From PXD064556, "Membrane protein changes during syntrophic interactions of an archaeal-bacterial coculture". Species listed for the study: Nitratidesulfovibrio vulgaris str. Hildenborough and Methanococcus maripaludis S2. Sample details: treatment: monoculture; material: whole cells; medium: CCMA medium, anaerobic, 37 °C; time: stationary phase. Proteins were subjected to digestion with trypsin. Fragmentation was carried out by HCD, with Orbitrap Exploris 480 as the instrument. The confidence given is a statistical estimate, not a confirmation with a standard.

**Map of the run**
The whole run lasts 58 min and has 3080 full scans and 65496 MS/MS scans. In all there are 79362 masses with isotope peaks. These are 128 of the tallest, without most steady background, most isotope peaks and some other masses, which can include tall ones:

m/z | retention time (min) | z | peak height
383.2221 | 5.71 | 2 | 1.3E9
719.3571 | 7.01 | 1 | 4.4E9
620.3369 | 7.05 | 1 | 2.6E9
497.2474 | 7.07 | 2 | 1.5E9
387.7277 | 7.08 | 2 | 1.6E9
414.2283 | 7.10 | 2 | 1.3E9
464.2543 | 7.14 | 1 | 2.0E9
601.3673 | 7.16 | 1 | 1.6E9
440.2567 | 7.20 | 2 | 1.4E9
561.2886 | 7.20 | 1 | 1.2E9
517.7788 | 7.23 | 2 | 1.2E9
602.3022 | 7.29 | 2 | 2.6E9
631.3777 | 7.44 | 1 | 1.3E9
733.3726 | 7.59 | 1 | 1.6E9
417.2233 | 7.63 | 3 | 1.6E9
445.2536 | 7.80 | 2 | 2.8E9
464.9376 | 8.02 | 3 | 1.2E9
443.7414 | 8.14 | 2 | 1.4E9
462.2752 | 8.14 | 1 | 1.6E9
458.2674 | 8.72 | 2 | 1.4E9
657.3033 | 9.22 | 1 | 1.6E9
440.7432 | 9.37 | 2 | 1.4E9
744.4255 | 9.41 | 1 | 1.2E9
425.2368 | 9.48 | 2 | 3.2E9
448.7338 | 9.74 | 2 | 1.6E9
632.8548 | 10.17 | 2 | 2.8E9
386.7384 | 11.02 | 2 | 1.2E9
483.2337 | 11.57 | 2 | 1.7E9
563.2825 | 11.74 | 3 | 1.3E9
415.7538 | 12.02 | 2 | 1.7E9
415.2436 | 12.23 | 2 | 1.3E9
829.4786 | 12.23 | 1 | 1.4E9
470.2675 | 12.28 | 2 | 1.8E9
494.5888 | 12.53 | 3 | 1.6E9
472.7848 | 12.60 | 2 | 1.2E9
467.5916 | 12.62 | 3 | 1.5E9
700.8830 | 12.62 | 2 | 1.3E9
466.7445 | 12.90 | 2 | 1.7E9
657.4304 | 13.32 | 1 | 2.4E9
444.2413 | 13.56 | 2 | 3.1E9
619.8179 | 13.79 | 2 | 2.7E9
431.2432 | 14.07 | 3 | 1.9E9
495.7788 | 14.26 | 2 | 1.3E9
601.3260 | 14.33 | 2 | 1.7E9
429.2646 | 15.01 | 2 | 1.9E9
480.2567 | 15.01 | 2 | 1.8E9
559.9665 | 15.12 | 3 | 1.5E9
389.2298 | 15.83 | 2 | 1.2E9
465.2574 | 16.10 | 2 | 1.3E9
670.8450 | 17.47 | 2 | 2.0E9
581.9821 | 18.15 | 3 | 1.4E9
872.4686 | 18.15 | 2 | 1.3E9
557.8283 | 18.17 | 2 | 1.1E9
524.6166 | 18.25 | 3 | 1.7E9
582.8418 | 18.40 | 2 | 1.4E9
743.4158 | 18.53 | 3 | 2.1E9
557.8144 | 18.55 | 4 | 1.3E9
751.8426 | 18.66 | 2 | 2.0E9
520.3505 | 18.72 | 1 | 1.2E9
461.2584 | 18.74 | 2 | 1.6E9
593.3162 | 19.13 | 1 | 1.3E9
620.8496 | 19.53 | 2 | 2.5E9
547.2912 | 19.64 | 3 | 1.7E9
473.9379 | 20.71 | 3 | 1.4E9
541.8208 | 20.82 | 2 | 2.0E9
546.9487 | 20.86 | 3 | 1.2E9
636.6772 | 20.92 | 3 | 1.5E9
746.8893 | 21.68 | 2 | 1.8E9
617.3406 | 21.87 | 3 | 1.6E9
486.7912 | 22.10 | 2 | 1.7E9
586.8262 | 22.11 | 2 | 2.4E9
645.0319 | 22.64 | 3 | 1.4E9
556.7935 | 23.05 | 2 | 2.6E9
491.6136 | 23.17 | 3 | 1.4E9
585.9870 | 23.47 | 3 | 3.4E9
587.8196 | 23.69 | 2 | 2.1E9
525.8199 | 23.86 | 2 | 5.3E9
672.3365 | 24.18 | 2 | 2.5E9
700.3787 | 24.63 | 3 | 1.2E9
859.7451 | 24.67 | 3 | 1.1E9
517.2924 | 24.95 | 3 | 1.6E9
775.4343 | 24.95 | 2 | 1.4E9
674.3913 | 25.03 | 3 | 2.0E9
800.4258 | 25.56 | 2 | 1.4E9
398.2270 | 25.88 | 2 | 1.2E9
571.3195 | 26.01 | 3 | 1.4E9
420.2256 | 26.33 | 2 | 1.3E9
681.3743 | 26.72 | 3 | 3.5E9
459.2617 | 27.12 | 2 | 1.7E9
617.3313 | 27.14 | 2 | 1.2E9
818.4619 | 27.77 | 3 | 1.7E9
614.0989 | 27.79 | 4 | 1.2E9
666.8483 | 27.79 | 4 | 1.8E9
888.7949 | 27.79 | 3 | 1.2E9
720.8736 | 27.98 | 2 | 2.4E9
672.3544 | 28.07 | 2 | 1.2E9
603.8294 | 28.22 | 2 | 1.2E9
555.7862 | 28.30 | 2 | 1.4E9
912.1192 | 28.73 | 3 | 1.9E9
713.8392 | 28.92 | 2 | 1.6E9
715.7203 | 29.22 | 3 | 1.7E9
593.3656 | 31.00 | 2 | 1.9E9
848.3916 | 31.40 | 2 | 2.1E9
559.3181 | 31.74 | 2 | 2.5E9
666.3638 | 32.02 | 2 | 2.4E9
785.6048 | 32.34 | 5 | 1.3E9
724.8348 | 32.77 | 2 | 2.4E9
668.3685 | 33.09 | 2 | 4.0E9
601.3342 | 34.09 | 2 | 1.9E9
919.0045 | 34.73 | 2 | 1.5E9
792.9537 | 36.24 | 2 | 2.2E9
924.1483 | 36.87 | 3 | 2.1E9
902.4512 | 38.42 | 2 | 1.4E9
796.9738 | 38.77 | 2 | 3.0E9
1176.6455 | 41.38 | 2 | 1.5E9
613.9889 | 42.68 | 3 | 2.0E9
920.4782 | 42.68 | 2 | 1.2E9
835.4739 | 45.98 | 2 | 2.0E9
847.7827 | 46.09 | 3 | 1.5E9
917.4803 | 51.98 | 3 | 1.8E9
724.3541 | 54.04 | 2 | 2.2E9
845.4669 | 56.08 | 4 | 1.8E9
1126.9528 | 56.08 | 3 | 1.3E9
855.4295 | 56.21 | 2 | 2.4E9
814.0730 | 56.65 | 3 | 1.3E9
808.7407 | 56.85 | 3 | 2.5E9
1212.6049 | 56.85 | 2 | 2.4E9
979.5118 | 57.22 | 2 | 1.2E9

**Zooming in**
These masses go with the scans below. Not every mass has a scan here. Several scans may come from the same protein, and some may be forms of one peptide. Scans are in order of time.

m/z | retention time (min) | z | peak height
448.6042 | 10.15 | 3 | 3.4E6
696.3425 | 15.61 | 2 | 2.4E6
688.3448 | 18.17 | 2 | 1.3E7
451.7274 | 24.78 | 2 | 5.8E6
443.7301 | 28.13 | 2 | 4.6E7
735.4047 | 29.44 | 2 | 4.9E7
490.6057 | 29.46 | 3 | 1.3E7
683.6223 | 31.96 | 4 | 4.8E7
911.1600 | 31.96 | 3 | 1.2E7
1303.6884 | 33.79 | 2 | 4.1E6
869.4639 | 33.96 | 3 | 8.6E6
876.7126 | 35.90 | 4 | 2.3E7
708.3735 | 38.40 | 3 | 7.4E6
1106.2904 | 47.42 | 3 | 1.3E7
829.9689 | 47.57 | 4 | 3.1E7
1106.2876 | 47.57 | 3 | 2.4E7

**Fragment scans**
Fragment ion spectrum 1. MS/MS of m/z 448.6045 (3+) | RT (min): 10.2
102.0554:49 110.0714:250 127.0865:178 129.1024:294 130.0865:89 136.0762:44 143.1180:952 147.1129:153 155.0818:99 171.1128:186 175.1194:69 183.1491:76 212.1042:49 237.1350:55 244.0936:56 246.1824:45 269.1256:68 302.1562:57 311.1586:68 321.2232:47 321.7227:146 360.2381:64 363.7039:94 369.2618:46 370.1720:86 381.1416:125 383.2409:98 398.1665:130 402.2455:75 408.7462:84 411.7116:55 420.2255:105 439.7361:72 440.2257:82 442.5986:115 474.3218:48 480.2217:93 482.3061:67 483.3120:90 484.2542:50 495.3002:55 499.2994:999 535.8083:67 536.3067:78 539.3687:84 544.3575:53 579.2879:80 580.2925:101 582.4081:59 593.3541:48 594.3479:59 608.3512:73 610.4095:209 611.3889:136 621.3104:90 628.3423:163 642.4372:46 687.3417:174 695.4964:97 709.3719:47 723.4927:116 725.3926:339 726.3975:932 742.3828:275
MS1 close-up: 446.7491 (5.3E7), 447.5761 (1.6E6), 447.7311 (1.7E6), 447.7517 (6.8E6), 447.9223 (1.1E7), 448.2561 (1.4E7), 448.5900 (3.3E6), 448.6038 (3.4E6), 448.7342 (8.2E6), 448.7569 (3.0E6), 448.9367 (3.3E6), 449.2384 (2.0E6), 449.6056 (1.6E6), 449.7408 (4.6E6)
Leading candidate: RVIIGAIHEAHK - low; alternatively RVILGAIHEAHK - low
I/L variants: identical fragment masses.
Source protein: Archaeal Lon protease (lon, Q6LY07)
Labelled peaks (top candidate): 129.10 (y1-H2O), 110.07 (imm H), 610.41 (b6), 147.11 (y1), 723.49 (b7), 442.60 (precursor-H2O+++), 695.50 (a7), 621.31 (y5), 130.09 (y1-NH3), 539.37 (b5), 536.31 (y10-NH3++), 311.16 (y5++), 535.81 (y10-H2O++), 594.35 (y11++), 582.41 (a6), 302.16 (y5-H2O++), 495.30 (b9++), 484.25 (y4), 102.06 (imm E), 369.26 (b3)
Probably mixed in: GPNEPGGIR (2+), giving 155.08 (b2), 175.12 (y1), 269.13 (b3), 398.17 (b4), 402.25 (y4), 499.30 (y5), 628.34 (y6), 742.38 (y7)

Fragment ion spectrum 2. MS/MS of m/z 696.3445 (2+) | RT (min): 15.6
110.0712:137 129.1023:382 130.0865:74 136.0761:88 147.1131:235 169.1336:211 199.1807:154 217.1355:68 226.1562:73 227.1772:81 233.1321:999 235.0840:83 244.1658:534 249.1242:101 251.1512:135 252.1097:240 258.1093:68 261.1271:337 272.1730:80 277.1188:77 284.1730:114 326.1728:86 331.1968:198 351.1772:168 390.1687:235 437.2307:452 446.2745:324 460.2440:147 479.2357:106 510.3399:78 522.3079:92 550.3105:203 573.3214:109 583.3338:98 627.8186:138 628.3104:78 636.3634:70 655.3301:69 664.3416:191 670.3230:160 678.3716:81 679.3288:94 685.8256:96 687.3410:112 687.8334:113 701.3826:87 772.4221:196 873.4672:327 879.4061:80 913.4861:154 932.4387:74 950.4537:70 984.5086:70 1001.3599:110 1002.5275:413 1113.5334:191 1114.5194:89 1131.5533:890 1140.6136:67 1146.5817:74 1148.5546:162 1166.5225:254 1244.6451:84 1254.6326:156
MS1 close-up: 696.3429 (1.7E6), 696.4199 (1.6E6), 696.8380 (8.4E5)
Leading candidate: M[+15.9949]IEETAQIESPK - high
Source protein: Archaeal Lon protease (lon, Q6LY07)
Labelled peaks: 233.13 (a2), 1131.55 (y10), 244.17 (y2), 437.23 (y8++), 129.10 (y1-H2O), 261.13 (b2), 873.47 (y8), 147.11 (y1), 390.17 (b3), 331.20 (y3), 772.42 (y7), 1113.53 (y10-H2O), 664.34 (precursor-CH4SO++), 460.24 (y4), 687.83 (precursor-NH3++), 687.34 (precursor-H2O++), 573.32 (y5), 1114.52 (y10-NH3), 701.38 (y6), 326.17 (b3-CH4SO), 1244.65 (y11), 932.44 (b8), 130.09 (y1-NH3), 226.16 (y2-H2O), 984.51 (y9-H2O)

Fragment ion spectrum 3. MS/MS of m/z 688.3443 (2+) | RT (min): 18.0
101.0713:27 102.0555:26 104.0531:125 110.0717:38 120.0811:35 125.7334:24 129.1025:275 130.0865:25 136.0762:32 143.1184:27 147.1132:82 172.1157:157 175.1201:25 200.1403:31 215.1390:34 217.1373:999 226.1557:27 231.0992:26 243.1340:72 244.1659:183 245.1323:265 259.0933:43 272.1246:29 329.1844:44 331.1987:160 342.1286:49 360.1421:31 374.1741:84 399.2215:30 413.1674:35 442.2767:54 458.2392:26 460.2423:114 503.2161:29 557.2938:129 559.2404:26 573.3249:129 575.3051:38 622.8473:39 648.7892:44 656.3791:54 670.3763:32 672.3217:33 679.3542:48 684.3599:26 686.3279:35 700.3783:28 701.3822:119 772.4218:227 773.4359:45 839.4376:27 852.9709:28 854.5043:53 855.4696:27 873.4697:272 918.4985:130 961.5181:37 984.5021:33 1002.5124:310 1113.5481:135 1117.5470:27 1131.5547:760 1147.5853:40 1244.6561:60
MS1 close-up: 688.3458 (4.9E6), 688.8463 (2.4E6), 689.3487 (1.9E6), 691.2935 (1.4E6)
Against scan 2, this peptide measures about 16.00 Da lighter. The peaks in common include scan 2's y2, y3, y4, y5, y6, y7, y8 and y10. Shifted by that mass: scan 2's b2 to 245.13, b3 to 374.17.
Leading candidate: MIEETAQIESPK - high
Source protein: Archaeal Lon protease (lon, Q6LY07)
Labelled peaks: 217.14 (a2), 1131.55 (y10), 1002.51 (y9), 129.10 (y1-H2O), 873.47 (y8), 245.13 (b2), 772.42 (y7), 244.17 (y2), 331.20 (y3), 1113.55 (y10-H2O), 573.32 (y5), 104.05 (imm M), 701.38 (y6), 460.24 (y4), 374.17 (b3), 147.11 (y1), 243.13 (int IE), 342.13 (int EET-H2O), 259.09 (int EE), 215.14 (int IE-CO), 984.50 (y9-H2O), 360.14 (int EET), 503.22 (b4), 101.07 (imm Q), 226.16 (y2-H2O), 684.36 (y6-NH3), 102.06 (imm E), 231.10 (int ET), 130.09 (y1-NH3)

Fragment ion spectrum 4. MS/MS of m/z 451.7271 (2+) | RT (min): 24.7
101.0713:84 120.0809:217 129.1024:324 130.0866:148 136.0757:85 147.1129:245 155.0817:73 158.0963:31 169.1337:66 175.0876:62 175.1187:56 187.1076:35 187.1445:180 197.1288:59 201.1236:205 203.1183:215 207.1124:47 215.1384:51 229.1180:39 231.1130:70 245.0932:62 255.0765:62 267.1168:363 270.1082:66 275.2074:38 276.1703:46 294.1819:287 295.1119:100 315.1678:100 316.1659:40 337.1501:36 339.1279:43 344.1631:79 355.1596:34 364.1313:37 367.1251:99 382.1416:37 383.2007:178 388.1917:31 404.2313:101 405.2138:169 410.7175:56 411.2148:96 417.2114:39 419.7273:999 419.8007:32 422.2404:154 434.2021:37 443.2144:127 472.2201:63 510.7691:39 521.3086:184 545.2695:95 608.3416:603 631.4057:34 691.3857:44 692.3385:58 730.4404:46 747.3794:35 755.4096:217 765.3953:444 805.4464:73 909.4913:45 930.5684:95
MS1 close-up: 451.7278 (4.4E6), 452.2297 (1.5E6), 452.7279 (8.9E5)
Leading candidate: M[+15.9949]FSVQFK - high
Source protein: Archaeal Lon protease (lon, Q6LY07)
Labelled peaks: 419.73 (precursor-CH4SO++), 608.34 (y5), 267.12 (a2), 129.10 (y1-H2O), 294.18 (y2), 147.11 (y1), 755.41 (y6), 120.08 (imm F), 521.31 (y4), 405.21 (y3-NH3), 422.24 (y3), 130.09 (y1-NH3), 443.21 (precursor-NH3++), 404.23 (y3-H2O), 315.17 (int SVQ), 295.11 (b2), 545.27 (b5-CH4SO), 101.07 (imm Q), 231.11 (b2-CH4SO), 692.34 (b6-CH4SO), 276.17 (y2-H2O), 417.21 (b4-CH4SO), 364.13 (b3-H2O), 382.14 (b3)

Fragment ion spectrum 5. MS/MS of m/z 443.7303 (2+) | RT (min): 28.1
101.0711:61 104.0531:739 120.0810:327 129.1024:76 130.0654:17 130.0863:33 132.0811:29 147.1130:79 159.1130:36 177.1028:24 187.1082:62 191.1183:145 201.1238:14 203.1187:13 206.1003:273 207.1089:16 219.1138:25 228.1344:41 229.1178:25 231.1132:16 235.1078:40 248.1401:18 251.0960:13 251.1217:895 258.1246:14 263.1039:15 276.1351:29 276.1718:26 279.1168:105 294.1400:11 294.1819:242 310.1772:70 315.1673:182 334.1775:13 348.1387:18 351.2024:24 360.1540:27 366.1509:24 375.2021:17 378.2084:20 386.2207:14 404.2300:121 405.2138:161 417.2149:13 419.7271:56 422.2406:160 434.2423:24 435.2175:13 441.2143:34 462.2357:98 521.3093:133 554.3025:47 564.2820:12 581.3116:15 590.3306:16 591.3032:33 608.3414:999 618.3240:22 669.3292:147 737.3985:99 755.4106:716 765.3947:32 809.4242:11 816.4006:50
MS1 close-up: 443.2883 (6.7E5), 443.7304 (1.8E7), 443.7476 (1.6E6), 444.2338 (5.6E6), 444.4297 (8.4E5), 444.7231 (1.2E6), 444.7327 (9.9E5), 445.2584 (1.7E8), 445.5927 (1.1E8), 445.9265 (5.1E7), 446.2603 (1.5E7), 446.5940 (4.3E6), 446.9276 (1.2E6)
Relative to scan 4, the neutral mass is about 15.99 Da lighter. Shared peaks include scan 4's y1, y2, y3, y4, y5 and y6. Moved by the same mass: scan 4's b2 to 279.12, b3 to 366.15.
Leading candidate: MFSVQFK - high
Source protein: Archaeal Lon protease (lon, Q6LY07)
Labelled peaks: 608.34 (y5), 251.12 (a2), 104.05 (imm M), 755.41 (y6), 120.08 (imm F), 294.18 (y2), 315.17 (int SVQ), 405.21 (y3-NH3), 422.24 (y3), 521.31 (y4), 404.23 (y3-H2O), 279.12 (b2), 737.40 (y6-H2O), 462.24 (int FSVQ), 147.11 (y1), 129.10 (y1-H2O), 187.11 (int SV), 101.07 (imm Q), 228.13 (int VQ), 235.11 (int FS), 159.11 (int SV-CO), 130.09 (y1-NH3), 276.14 (int QF), 276.17 (y2-H2O), 366.15 (b3), 378.21 (y6++), 248.14 (int QF-CO), 348.14 (b3-H2O), 375.20 (int VQF), 590.33 (y5-H2O), 435.22 (precursor-NH3++), 334.18 (int FSV)

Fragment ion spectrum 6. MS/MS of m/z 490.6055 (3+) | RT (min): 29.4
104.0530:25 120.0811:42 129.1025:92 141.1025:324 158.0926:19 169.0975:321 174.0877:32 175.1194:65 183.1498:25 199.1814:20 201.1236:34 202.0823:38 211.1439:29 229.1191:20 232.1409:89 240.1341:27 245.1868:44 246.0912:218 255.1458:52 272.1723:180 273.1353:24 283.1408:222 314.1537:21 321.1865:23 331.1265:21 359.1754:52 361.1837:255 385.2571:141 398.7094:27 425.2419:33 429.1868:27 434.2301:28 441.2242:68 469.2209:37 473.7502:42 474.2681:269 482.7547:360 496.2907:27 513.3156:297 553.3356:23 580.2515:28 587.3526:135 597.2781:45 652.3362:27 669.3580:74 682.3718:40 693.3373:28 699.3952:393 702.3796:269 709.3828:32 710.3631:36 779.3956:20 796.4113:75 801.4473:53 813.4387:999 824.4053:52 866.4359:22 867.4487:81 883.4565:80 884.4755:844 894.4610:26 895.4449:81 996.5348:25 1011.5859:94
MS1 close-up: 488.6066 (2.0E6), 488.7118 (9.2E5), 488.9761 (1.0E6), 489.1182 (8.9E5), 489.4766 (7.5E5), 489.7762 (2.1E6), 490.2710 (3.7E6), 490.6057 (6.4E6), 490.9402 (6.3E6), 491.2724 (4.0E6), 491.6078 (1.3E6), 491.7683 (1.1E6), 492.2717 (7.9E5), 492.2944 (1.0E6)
Leading candidate: NSEKPIVDLIEGR - high
Source protein: Archaeal Lon protease (lon, Q6LY07)
Labelled peaks: 474.27 (y4), 702.38 (y6), 361.18 (y3), 587.35 (y5), 1011.59 (y9), 232.14 (y2), 883.46 (b8), 669.36 (b6), 175.12 (y1), 801.45 (y7), 202.08 (b2), 425.24 (int PIVD), 174.09 (a2), 652.34 (b6-NH3), 996.53 (b9), 331.13 (b3), 158.09 (y1-NH3)

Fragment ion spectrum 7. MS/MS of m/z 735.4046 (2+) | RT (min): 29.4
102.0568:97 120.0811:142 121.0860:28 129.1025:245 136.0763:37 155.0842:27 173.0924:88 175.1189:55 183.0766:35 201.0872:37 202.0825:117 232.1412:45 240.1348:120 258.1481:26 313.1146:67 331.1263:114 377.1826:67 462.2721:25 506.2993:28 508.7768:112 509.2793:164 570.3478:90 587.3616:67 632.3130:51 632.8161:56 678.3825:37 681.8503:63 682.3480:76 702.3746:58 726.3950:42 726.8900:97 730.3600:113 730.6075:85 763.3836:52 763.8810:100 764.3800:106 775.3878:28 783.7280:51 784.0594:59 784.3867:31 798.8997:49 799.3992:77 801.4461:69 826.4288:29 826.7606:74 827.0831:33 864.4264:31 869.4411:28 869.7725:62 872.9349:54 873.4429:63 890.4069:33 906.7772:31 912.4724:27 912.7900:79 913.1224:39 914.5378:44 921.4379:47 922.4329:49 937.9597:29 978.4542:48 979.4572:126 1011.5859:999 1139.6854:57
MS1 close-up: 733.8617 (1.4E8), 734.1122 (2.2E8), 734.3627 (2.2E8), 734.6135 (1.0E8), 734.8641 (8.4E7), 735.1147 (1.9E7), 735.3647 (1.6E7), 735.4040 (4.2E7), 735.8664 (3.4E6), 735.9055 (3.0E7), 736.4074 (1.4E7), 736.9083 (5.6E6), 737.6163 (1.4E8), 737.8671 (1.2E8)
Same neutral mass as scan 6, in a different charge state and at about the same time. Recurring here: scan 6's b2, b3, y1, y2, y5, y6, y7 and y9.
Leading candidate: NSEKPIVDLIEGR - high
Source protein: Archaeal Lon protease (lon, Q6LY07)
Labelled peaks: 1011.59 (y9), 202.08 (b2), 331.13 (b3), 726.89 (precursor-NH3++), 102.06 (imm E), 570.35 (y10++), 801.45 (y7), 313.11 (b3-H2O), 587.36 (y5), 702.37 (y6), 1139.69 (y10), 175.12 (y1), 232.14 (y2), 914.54 (y8), 726.40 (precursor-H2O++), 678.38 (y12++), 506.30 (y9++)

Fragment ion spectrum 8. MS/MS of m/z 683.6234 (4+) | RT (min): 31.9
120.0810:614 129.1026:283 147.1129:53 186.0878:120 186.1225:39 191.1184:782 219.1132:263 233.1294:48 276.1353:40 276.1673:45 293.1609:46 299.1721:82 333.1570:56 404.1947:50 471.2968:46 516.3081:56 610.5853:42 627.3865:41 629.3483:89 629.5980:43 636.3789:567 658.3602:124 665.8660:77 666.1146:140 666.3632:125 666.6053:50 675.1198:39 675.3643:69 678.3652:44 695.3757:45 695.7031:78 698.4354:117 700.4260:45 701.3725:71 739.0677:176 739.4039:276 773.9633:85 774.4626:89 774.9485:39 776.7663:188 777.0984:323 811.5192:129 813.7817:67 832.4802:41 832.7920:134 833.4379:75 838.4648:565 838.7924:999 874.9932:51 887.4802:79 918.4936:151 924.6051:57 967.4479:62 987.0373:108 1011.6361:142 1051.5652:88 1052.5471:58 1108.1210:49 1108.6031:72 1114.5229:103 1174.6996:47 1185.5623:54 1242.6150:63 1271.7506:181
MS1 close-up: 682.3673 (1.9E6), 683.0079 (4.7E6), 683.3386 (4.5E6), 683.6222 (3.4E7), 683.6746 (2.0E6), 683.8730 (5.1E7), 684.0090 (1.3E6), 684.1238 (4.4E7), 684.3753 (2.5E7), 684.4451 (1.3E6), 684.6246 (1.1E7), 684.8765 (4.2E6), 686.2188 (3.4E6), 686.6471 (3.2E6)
Leading candidate: AFGQLLEHSSDFKPYSLIARPNIK - high
Source protein: Archaeal Lon protease (lon, Q6LY07)
Labelled peaks: 838.79 (y22+++ isotope), 191.12 (a2), 120.08 (imm F), 636.38 (y11++), 838.46 (y22+++), 777.10 (y20+++ isotope), 129.10 (y1-H2O), 739.40 (y19+++ isotope), 219.11 (b2), 776.77 (y20+++), 1271.75 (y11), 739.07 (y19+++), 1011.64 (y9), 666.11 (y23++++ isotope), 811.52 (y7), 666.36 (y23++++ 2nd isotope), 658.36 (y17+++), 186.09 (int GQ), 698.44 (y6), 987.04 (y17++), 774.46 (y13++ isotope), 1051.57 (y18++), 773.96 (y13++), 299.17 (int GQL), 887.48 (y23+++), 665.87 (y23++++), 701.37 (y18+++), 924.61 (y8), 333.16 (int FGQ), 516.31 (y13+++), 1185.56 (b11), 147.11 (y1), 874.99 (y15++), 404.19 (b4), 1174.70 (y10), 471.30 (y4), 700.43 (y12++), 276.14 (b3)

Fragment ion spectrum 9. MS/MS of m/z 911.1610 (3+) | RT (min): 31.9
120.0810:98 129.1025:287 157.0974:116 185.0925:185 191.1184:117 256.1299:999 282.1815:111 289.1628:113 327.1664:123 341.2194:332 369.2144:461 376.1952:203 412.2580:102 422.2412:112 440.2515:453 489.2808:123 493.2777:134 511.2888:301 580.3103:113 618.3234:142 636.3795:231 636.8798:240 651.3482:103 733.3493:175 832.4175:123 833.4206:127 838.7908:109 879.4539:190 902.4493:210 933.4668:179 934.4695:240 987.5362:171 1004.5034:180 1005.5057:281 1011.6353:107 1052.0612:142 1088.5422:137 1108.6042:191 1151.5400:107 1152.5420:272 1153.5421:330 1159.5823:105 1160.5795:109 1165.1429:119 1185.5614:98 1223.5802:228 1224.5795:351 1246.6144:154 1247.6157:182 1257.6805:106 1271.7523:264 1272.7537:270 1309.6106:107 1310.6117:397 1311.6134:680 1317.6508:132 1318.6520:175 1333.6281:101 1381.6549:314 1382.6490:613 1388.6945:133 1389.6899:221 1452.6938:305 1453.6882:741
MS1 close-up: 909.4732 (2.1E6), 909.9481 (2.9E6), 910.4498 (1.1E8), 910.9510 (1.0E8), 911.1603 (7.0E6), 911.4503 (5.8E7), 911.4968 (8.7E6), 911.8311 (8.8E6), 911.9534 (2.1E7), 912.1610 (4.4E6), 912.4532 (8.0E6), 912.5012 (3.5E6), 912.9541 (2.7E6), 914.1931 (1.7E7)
The same neutral mass as scan 8, in a different charge state and at about the same time. The peaks in common include scan 8's b11, y9, y11 and y11++.
Leading candidate: AFGQLLEHSSDFKPYSLIARPNIK - low
Source protein: Archaeal Lon protease (lon, Q6LY07), if the peptide is right
Labelled peaks: 129.10 (y1-H2O), 1272.75 (y11 isotope), 1271.75 (y11), 636.88 (y11++ isotope), 636.38 (y11++), 191.12 (a2), 1011.64 (y9), 1185.56 (b11), 120.08 (imm F)
Probably mixed in: SPAIAASAM[+15.9949]ATVDELSGGR (2+), giving 185.09 (b2), 256.13 (b3), 289.16 (y3), 369.21 (b4), 376.20 (y4), 440.25 (b5), 489.28 (y5), 511.29 (b6), 618.32 (y6), 733.35 (y7), 832.42 (y8), 933.47 (y9), 1004.50 (y10), 1151.54 (y11), 1309.61 (y13)

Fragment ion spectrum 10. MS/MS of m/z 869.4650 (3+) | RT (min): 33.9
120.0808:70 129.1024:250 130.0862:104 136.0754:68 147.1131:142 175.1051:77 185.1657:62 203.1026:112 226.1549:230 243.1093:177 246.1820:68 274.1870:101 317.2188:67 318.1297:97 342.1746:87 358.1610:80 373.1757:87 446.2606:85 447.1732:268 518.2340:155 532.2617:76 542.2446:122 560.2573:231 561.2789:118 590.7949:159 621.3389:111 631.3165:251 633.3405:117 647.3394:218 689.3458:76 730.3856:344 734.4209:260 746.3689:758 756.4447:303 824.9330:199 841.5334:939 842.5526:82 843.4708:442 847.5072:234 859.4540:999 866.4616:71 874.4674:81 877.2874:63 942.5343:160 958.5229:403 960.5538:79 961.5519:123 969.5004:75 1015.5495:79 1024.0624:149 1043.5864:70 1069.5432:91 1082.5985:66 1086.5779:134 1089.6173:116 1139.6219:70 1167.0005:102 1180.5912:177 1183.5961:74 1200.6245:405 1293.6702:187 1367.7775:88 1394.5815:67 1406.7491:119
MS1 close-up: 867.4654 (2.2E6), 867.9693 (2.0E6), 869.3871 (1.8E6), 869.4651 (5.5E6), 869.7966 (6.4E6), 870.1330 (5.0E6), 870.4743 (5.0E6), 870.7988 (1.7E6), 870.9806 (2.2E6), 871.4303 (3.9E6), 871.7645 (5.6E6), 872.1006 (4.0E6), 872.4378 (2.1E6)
Leading candidate: TTDELPKPSPNLINQVIGQDEAVK - high
Source protein: Archaeal Lon protease (lon, Q6LY07)
Labelled peaks: 859.45 (y8), 746.37 (y7), 1200.62 (y11), 958.52 (y9), 447.17 (b4), 129.10 (y1-H2O), 560.26 (b5), 226.15 (int PK), 647.34 (b12++), 824.93 (b15++), 1293.67 (b12), 243.11 (int NQ), 1180.59 (b11), 590.79 (b11++), 1024.06 (y19++), 147.11 (y1), 1086.58 (y10), 542.24 (b5-H2O), 1406.75 (b13), 203.10 (b2), 621.34 (int PKPSPN), 130.09 (y1-NH3), 318.13 (b3), 446.26 (y4), 874.47 (b16++), 358.16 (int DEL), 1015.55 (y19-NH3++), 532.26 (a5), 689.35 (y6), 1183.60 (y11-NH3), 246.18 (y2), 317.22 (y3)

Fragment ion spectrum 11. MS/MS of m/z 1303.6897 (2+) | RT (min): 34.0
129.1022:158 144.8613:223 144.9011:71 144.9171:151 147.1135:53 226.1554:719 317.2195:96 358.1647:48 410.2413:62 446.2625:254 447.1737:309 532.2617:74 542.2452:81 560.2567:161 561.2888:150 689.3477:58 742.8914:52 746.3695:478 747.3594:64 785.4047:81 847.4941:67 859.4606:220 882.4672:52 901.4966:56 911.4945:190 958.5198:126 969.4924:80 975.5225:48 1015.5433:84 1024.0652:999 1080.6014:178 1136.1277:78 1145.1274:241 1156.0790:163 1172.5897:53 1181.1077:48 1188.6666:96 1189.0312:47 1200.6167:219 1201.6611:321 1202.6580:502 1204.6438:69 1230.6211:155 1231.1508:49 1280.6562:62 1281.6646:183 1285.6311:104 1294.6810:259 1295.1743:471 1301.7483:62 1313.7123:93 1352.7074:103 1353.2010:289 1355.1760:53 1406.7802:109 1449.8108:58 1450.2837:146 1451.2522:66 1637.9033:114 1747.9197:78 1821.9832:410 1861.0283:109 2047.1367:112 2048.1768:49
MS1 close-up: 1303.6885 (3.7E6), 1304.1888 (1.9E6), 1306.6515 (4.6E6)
Same neutral mass as scan 10, at another charge and at about the same time. Shared peaks include that scan's y3, y4, y6, y7, y8, y9, y11 and y19++.
Leading candidate: TTDELPKPSPNLINQVIGQDEAVK - high
Source protein: Archaeal Lon protease (lon, Q6LY07)
Labelled peaks: 1024.07 (y19++), 226.16 (int PK), 1202.66 (y22++), 746.37 (y7), 1295.17 (precursor-NH3++), 1821.98 (y17), 447.17 (b4), 1294.68 (precursor-H2O++), 446.26 (y4), 1145.13 (y21++), 859.46 (y8), 1200.62 (y11), 911.49 (y17++), 1080.60 (y20++), 560.26 (b5), 129.10 (y1-H2O), 1230.62 (b23++), 561.29 (y5), 958.52 (y9), 1637.90 (y15), 2047.14 (y19), 1861.03 (b17), 1406.78 (b13), 317.22 (y3), 1313.71 (y12), 1015.54 (y19-NH3++), 542.25 (b5-H2O), 785.40 (b7), 969.49 (b9), 1136.13 (y21-H2O++), 1747.92 (b16), 532.26 (a5), 410.24 (int PKPS), 689.35 (y6), 1172.59 (b22-NH3++), 147.11 (y1), 882.47 (b8), 358.16 (int DEL), 1181.11 (b22++), 975.52 (y18++)

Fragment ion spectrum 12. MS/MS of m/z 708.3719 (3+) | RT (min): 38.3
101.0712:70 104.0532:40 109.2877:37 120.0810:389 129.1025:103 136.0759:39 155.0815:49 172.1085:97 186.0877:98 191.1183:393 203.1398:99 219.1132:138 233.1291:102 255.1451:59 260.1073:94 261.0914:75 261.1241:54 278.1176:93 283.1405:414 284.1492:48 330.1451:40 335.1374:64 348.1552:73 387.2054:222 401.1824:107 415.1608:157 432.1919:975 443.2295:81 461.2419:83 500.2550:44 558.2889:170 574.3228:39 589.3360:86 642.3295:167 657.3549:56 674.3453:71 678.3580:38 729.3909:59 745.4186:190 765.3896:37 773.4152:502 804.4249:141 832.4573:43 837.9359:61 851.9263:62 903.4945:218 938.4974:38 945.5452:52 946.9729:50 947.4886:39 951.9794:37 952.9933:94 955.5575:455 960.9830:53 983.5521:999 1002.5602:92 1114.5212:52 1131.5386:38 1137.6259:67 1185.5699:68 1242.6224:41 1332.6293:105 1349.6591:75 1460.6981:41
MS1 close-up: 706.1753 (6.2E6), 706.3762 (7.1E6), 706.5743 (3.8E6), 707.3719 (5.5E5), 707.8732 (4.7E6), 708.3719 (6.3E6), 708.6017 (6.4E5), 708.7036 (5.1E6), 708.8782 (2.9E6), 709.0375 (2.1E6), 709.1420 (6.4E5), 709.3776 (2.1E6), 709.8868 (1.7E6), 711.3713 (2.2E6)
Leading candidate: AFGQLLEHSSDFKPYSLIA - low
Source protein: Archaeal Lon protease (lon, Q6LY07), if the peptide is right
Labelled peaks: 191.12 (a2), 120.08 (imm F), 219.11 (b2), 1332.63 (b12), 203.14 (y2), 952.99 (y17++), 101.07 (imm Q), 1185.57 (b11), 851.93 (b15-H2O++), 960.98 (b17++), 500.26 (b5-NH3), 136.08 (imm Y), 951.98 (b17-H2O++)

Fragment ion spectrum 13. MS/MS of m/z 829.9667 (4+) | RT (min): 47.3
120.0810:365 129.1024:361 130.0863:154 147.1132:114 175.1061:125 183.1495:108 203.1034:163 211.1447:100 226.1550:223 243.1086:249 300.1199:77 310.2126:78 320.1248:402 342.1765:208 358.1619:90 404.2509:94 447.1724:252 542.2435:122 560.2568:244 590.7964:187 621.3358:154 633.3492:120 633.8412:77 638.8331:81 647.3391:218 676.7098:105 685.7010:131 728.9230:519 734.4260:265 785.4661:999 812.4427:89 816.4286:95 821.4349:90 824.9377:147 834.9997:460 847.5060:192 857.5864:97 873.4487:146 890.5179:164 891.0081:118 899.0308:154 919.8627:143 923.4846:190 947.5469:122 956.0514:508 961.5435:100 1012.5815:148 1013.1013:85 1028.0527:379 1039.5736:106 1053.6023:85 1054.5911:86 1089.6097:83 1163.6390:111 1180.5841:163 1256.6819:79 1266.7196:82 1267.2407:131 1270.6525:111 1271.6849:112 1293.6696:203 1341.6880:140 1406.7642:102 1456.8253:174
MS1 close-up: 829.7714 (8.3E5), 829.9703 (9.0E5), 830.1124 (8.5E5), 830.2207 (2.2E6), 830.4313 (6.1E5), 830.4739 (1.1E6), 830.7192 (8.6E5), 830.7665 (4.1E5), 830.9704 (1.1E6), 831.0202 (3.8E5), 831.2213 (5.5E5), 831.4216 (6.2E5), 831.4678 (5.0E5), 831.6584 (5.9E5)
Compared with scan 10, the neutral mass is about 710.46 Da heavier. The peaks in common include that scan's b5, b11, b11++, b12, b12++, b13, b15++ and y1. Moved by the same mass: that scan's y7 to 1456.83 (y14 here).
Leading candidate: TTDELPKPSPNLINQVIGQDEAVKIVLSAVK - fairly high
Source protein: Archaeal Lon protease (lon, Q6LY07)
Labelled peaks: 785.47 (y15++), 728.92 (y14++), 956.05 (y18++), 835.00 (y16++), 129.10 (y1-H2O), 447.17 (b4), 243.11 (int NQ), 560.26 (b5), 226.16 (int PK), 647.34 (b12++), 342.18 (int NQV), 1293.67 (b12), 590.80 (b11++), 1456.83 (y14), 890.52 (y17-NH3++), 1180.58 (b11), 203.10 (b2), 621.34 (int PKPSPN), 899.03 (y17++), 130.09 (y1-NH3), 1012.58 (y19++), 824.94 (b15++), 919.86 (y26+++), 175.11 (a2), 947.55 (y18-NH3++), 542.24 (b5-H2O), 147.11 (y1), 183.15 (int LP-CO), 1406.76 (b13), 211.14 (int LP), 857.59 (y8), 404.25 (y4), 358.16 (int DEL), 1266.72 (y24++), 300.12 (b3-H2O)

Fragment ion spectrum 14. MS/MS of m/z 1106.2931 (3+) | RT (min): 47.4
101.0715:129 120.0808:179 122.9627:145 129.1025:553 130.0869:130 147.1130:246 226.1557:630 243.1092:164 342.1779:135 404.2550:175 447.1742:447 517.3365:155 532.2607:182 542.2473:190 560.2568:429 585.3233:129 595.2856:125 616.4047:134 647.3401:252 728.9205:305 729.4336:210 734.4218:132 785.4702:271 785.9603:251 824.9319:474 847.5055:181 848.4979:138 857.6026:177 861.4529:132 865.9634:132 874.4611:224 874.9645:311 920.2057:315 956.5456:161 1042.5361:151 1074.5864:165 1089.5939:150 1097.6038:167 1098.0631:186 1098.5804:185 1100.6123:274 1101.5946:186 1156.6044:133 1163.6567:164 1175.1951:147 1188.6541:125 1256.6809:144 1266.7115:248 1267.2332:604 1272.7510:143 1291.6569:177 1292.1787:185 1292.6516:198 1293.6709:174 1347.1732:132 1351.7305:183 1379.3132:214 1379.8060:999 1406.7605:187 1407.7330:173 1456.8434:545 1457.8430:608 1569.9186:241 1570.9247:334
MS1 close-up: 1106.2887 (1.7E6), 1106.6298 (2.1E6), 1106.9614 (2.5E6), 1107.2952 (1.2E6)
Same neutral mass as scan 13, at another charge and at about the same time. Shared peaks include that scan's b13, b15++, y1, y4, y14, y14++, y15++ and y24++.
Leading candidate: TTDELPKPSPNLINQVIGQDEAVKIVLSAVK - fairly high
Source protein: Archaeal Lon protease (lon, Q6LY07)
Labelled peaks: 1457.84 (y14 isotope), 129.10 (y1-H2O), 1456.84 (y14), 824.93 (b15++), 447.17 (b4), 560.26 (b5), 1570.92 (y15 isotope), 874.96 (b16++ isotope), 728.92 (y14++), 1100.61 (precursor-NH3+++), 785.47 (y15++), 647.34 (b12++), 1266.71 (y24++), 147.11 (y1), 1569.92 (y15), 874.46 (b16++), 1379.31 (y26++), 542.25 (b5-H2O), 1406.76 (b13), 532.26 (a5), 404.26 (y4), 1293.67 (b12), 517.34 (y5), 342.18 (int NQV), 616.40 (y6), 865.96 (b16-NH3++), 130.09 (y1-NH3), 101.07 (imm Q)

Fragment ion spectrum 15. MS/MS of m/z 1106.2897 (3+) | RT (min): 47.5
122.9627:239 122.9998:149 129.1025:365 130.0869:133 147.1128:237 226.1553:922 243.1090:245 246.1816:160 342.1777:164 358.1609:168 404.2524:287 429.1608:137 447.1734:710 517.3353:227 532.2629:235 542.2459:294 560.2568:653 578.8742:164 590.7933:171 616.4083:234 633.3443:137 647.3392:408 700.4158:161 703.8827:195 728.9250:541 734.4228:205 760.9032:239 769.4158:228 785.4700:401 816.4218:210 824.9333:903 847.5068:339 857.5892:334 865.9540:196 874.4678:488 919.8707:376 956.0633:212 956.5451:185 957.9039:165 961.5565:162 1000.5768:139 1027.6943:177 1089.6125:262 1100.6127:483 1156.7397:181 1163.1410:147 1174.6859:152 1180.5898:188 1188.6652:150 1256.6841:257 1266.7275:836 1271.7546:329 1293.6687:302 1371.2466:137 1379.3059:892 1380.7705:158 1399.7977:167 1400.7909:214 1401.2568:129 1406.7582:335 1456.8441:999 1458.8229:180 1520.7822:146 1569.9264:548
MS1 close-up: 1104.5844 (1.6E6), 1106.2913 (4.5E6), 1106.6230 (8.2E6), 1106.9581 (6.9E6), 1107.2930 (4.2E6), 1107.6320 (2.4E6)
The same neutral mass as scan 13, in a different charge state and at about the same time. The peaks in common include that scan's y1, y4, y8, y14, y14++, y15++, y18++ and y24++.
Leading candidate: TTDELPKPSPNLINQVIGQDEAVKIVLSAVK - high
Source protein: Archaeal Lon protease (lon, Q6LY07)
Labelled peaks: 1456.84 (y14), 226.16 (int PK), 824.93 (b15++), 1379.31 (y26++), 1266.73 (y24++), 447.17 (b4), 560.26 (b5), 1569.93 (y15), 728.93 (y14++), 874.47 (b16++), 1100.61 (precursor-NH3+++), 647.34 (b12++), 785.47 (y15++), 129.10 (y1-H2O), 1406.76 (b13), 857.59 (y8), 1271.75 (y12), 1293.67 (b12), 542.25 (b5-H2O), 404.25 (y4), 243.11 (int NQ), 760.90 (b14++), 147.11 (y1), 532.26 (a5), 616.41 (y6), 517.34 (y5), 956.06 (y18++), 816.42 (b15-NH3++), 865.95 (b16-NH3++), 703.88 (b13++), 1180.59 (b11), 1156.74 (y11), 1027.69 (y10), 590.79 (b11++), 358.16 (int DEL), 578.87 (y11++), 342.18 (int NQV), 700.42 (y13++), 246.18 (y2), 1174.69 (y22++), 1520.78 (b14), 1000.58 (y28+++), 429.16 (b4-H2O), 130.09 (y1-NH3)

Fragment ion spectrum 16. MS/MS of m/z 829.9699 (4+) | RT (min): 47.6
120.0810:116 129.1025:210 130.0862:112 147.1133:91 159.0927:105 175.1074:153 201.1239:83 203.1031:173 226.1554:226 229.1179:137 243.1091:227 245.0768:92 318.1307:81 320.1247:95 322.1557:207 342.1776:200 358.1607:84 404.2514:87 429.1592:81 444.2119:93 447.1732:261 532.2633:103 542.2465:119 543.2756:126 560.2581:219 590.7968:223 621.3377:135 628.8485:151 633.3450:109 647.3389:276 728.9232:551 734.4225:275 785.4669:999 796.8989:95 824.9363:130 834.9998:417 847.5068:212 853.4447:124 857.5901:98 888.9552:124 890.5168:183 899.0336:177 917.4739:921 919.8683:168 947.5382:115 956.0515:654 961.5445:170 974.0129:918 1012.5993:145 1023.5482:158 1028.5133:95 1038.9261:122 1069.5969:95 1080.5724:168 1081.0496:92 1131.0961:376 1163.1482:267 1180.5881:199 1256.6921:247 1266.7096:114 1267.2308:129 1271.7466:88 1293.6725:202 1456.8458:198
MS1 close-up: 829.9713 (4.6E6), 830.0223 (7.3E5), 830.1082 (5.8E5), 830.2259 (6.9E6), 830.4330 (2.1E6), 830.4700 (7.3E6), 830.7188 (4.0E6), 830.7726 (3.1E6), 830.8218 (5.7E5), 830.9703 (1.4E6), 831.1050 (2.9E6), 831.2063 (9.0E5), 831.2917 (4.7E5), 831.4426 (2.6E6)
The same neutral mass as scan 15, in a different charge state and at about the same time. The peaks in common include scan 15's b15++, y1, y4, y8, y14, y14++, y15++ and y18++.
Leading candidate: TTDELPKPSPNLINQVIGQDEAVKIVLSAVK - high
Source protein: Archaeal Lon protease (lon, Q6LY07)
Labelled peaks: 785.47 (y15++), 956.05 (y18++), 728.92 (y14++), 835.00 (y16++), 647.34 (b12++), 447.17 (b4), 243.11 (int NQ), 226.16 (int PK), 590.80 (b11++), 560.26 (b5), 129.10 (y1-H2O), 1293.67 (b12), 342.18 (int NQV), 1180.59 (b11), 1456.85 (y14), 890.52 (y17-NH3++), 899.03 (y17++), 203.10 (b2), 919.87 (y26+++), 1023.55 (b19++), 175.11 (a2), 1012.60 (y19++), 621.34 (int PKPSPN), 824.94 (b15++), 1038.93 (y29+++), 542.25 (b5-H2O), 947.54 (y18-NH3++), 130.09 (y1-NH3), 532.26 (a5), 857.59 (y8), 245.08 (int DE), 147.11 (y1), 404.25 (y4), 358.16 (int DEL), 201.12 (int LS), 429.16 (b4-H2O), 318.13 (b3)

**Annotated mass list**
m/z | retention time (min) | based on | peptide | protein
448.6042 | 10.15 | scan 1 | RVIIGAIHEAHK (I or L uncertain) | lon
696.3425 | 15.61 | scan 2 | M[+15.9949]IEETAQIESPK | lon
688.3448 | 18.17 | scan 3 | MIEETAQIESPK | lon
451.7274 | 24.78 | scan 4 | M[+15.9949]FSVQFK | lon
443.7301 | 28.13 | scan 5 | MFSVQFK | lon
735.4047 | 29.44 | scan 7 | NSEKPIVDLIEGR | lon
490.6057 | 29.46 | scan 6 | NSEKPIVDLIEGR | lon
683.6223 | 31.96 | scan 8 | AFGQLLEHSSDFKPYSLIARPNIK | lon
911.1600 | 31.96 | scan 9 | AFGQLLEHSSDFKPYSLIARPNIK (uncertain) | lon, if the peptide is right
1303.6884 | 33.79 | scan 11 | TTDELPKPSPNLINQVIGQDEAVK | lon
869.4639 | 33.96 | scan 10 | TTDELPKPSPNLINQVIGQDEAVK | lon
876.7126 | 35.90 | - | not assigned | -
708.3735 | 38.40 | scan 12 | AFGQLLEHSSDFKPYSLIA (only a guess) | lon, if the peptide is right
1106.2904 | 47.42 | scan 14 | TTDELPKPSPNLINQVIGQDEAVKIVLSAVK | lon
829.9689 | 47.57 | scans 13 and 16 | TTDELPKPSPNLINQVIGQDEAVKIVLSAVK | lon
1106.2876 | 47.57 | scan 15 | TTDELPKPSPNLINQVIGQDEAVKIVLSAVK | lon

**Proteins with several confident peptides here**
- Scans 1, 2, 3, 4, 5, 6, 7, 8, 10, 11, 13, 14, 15 and 16: 7 peptides of Archaeal Lon protease (lon, Q6LY07). These scans cover residues 1-38, 59-107 and 228-239 of its 692 residues. Scans 9 and 12 may belong here too.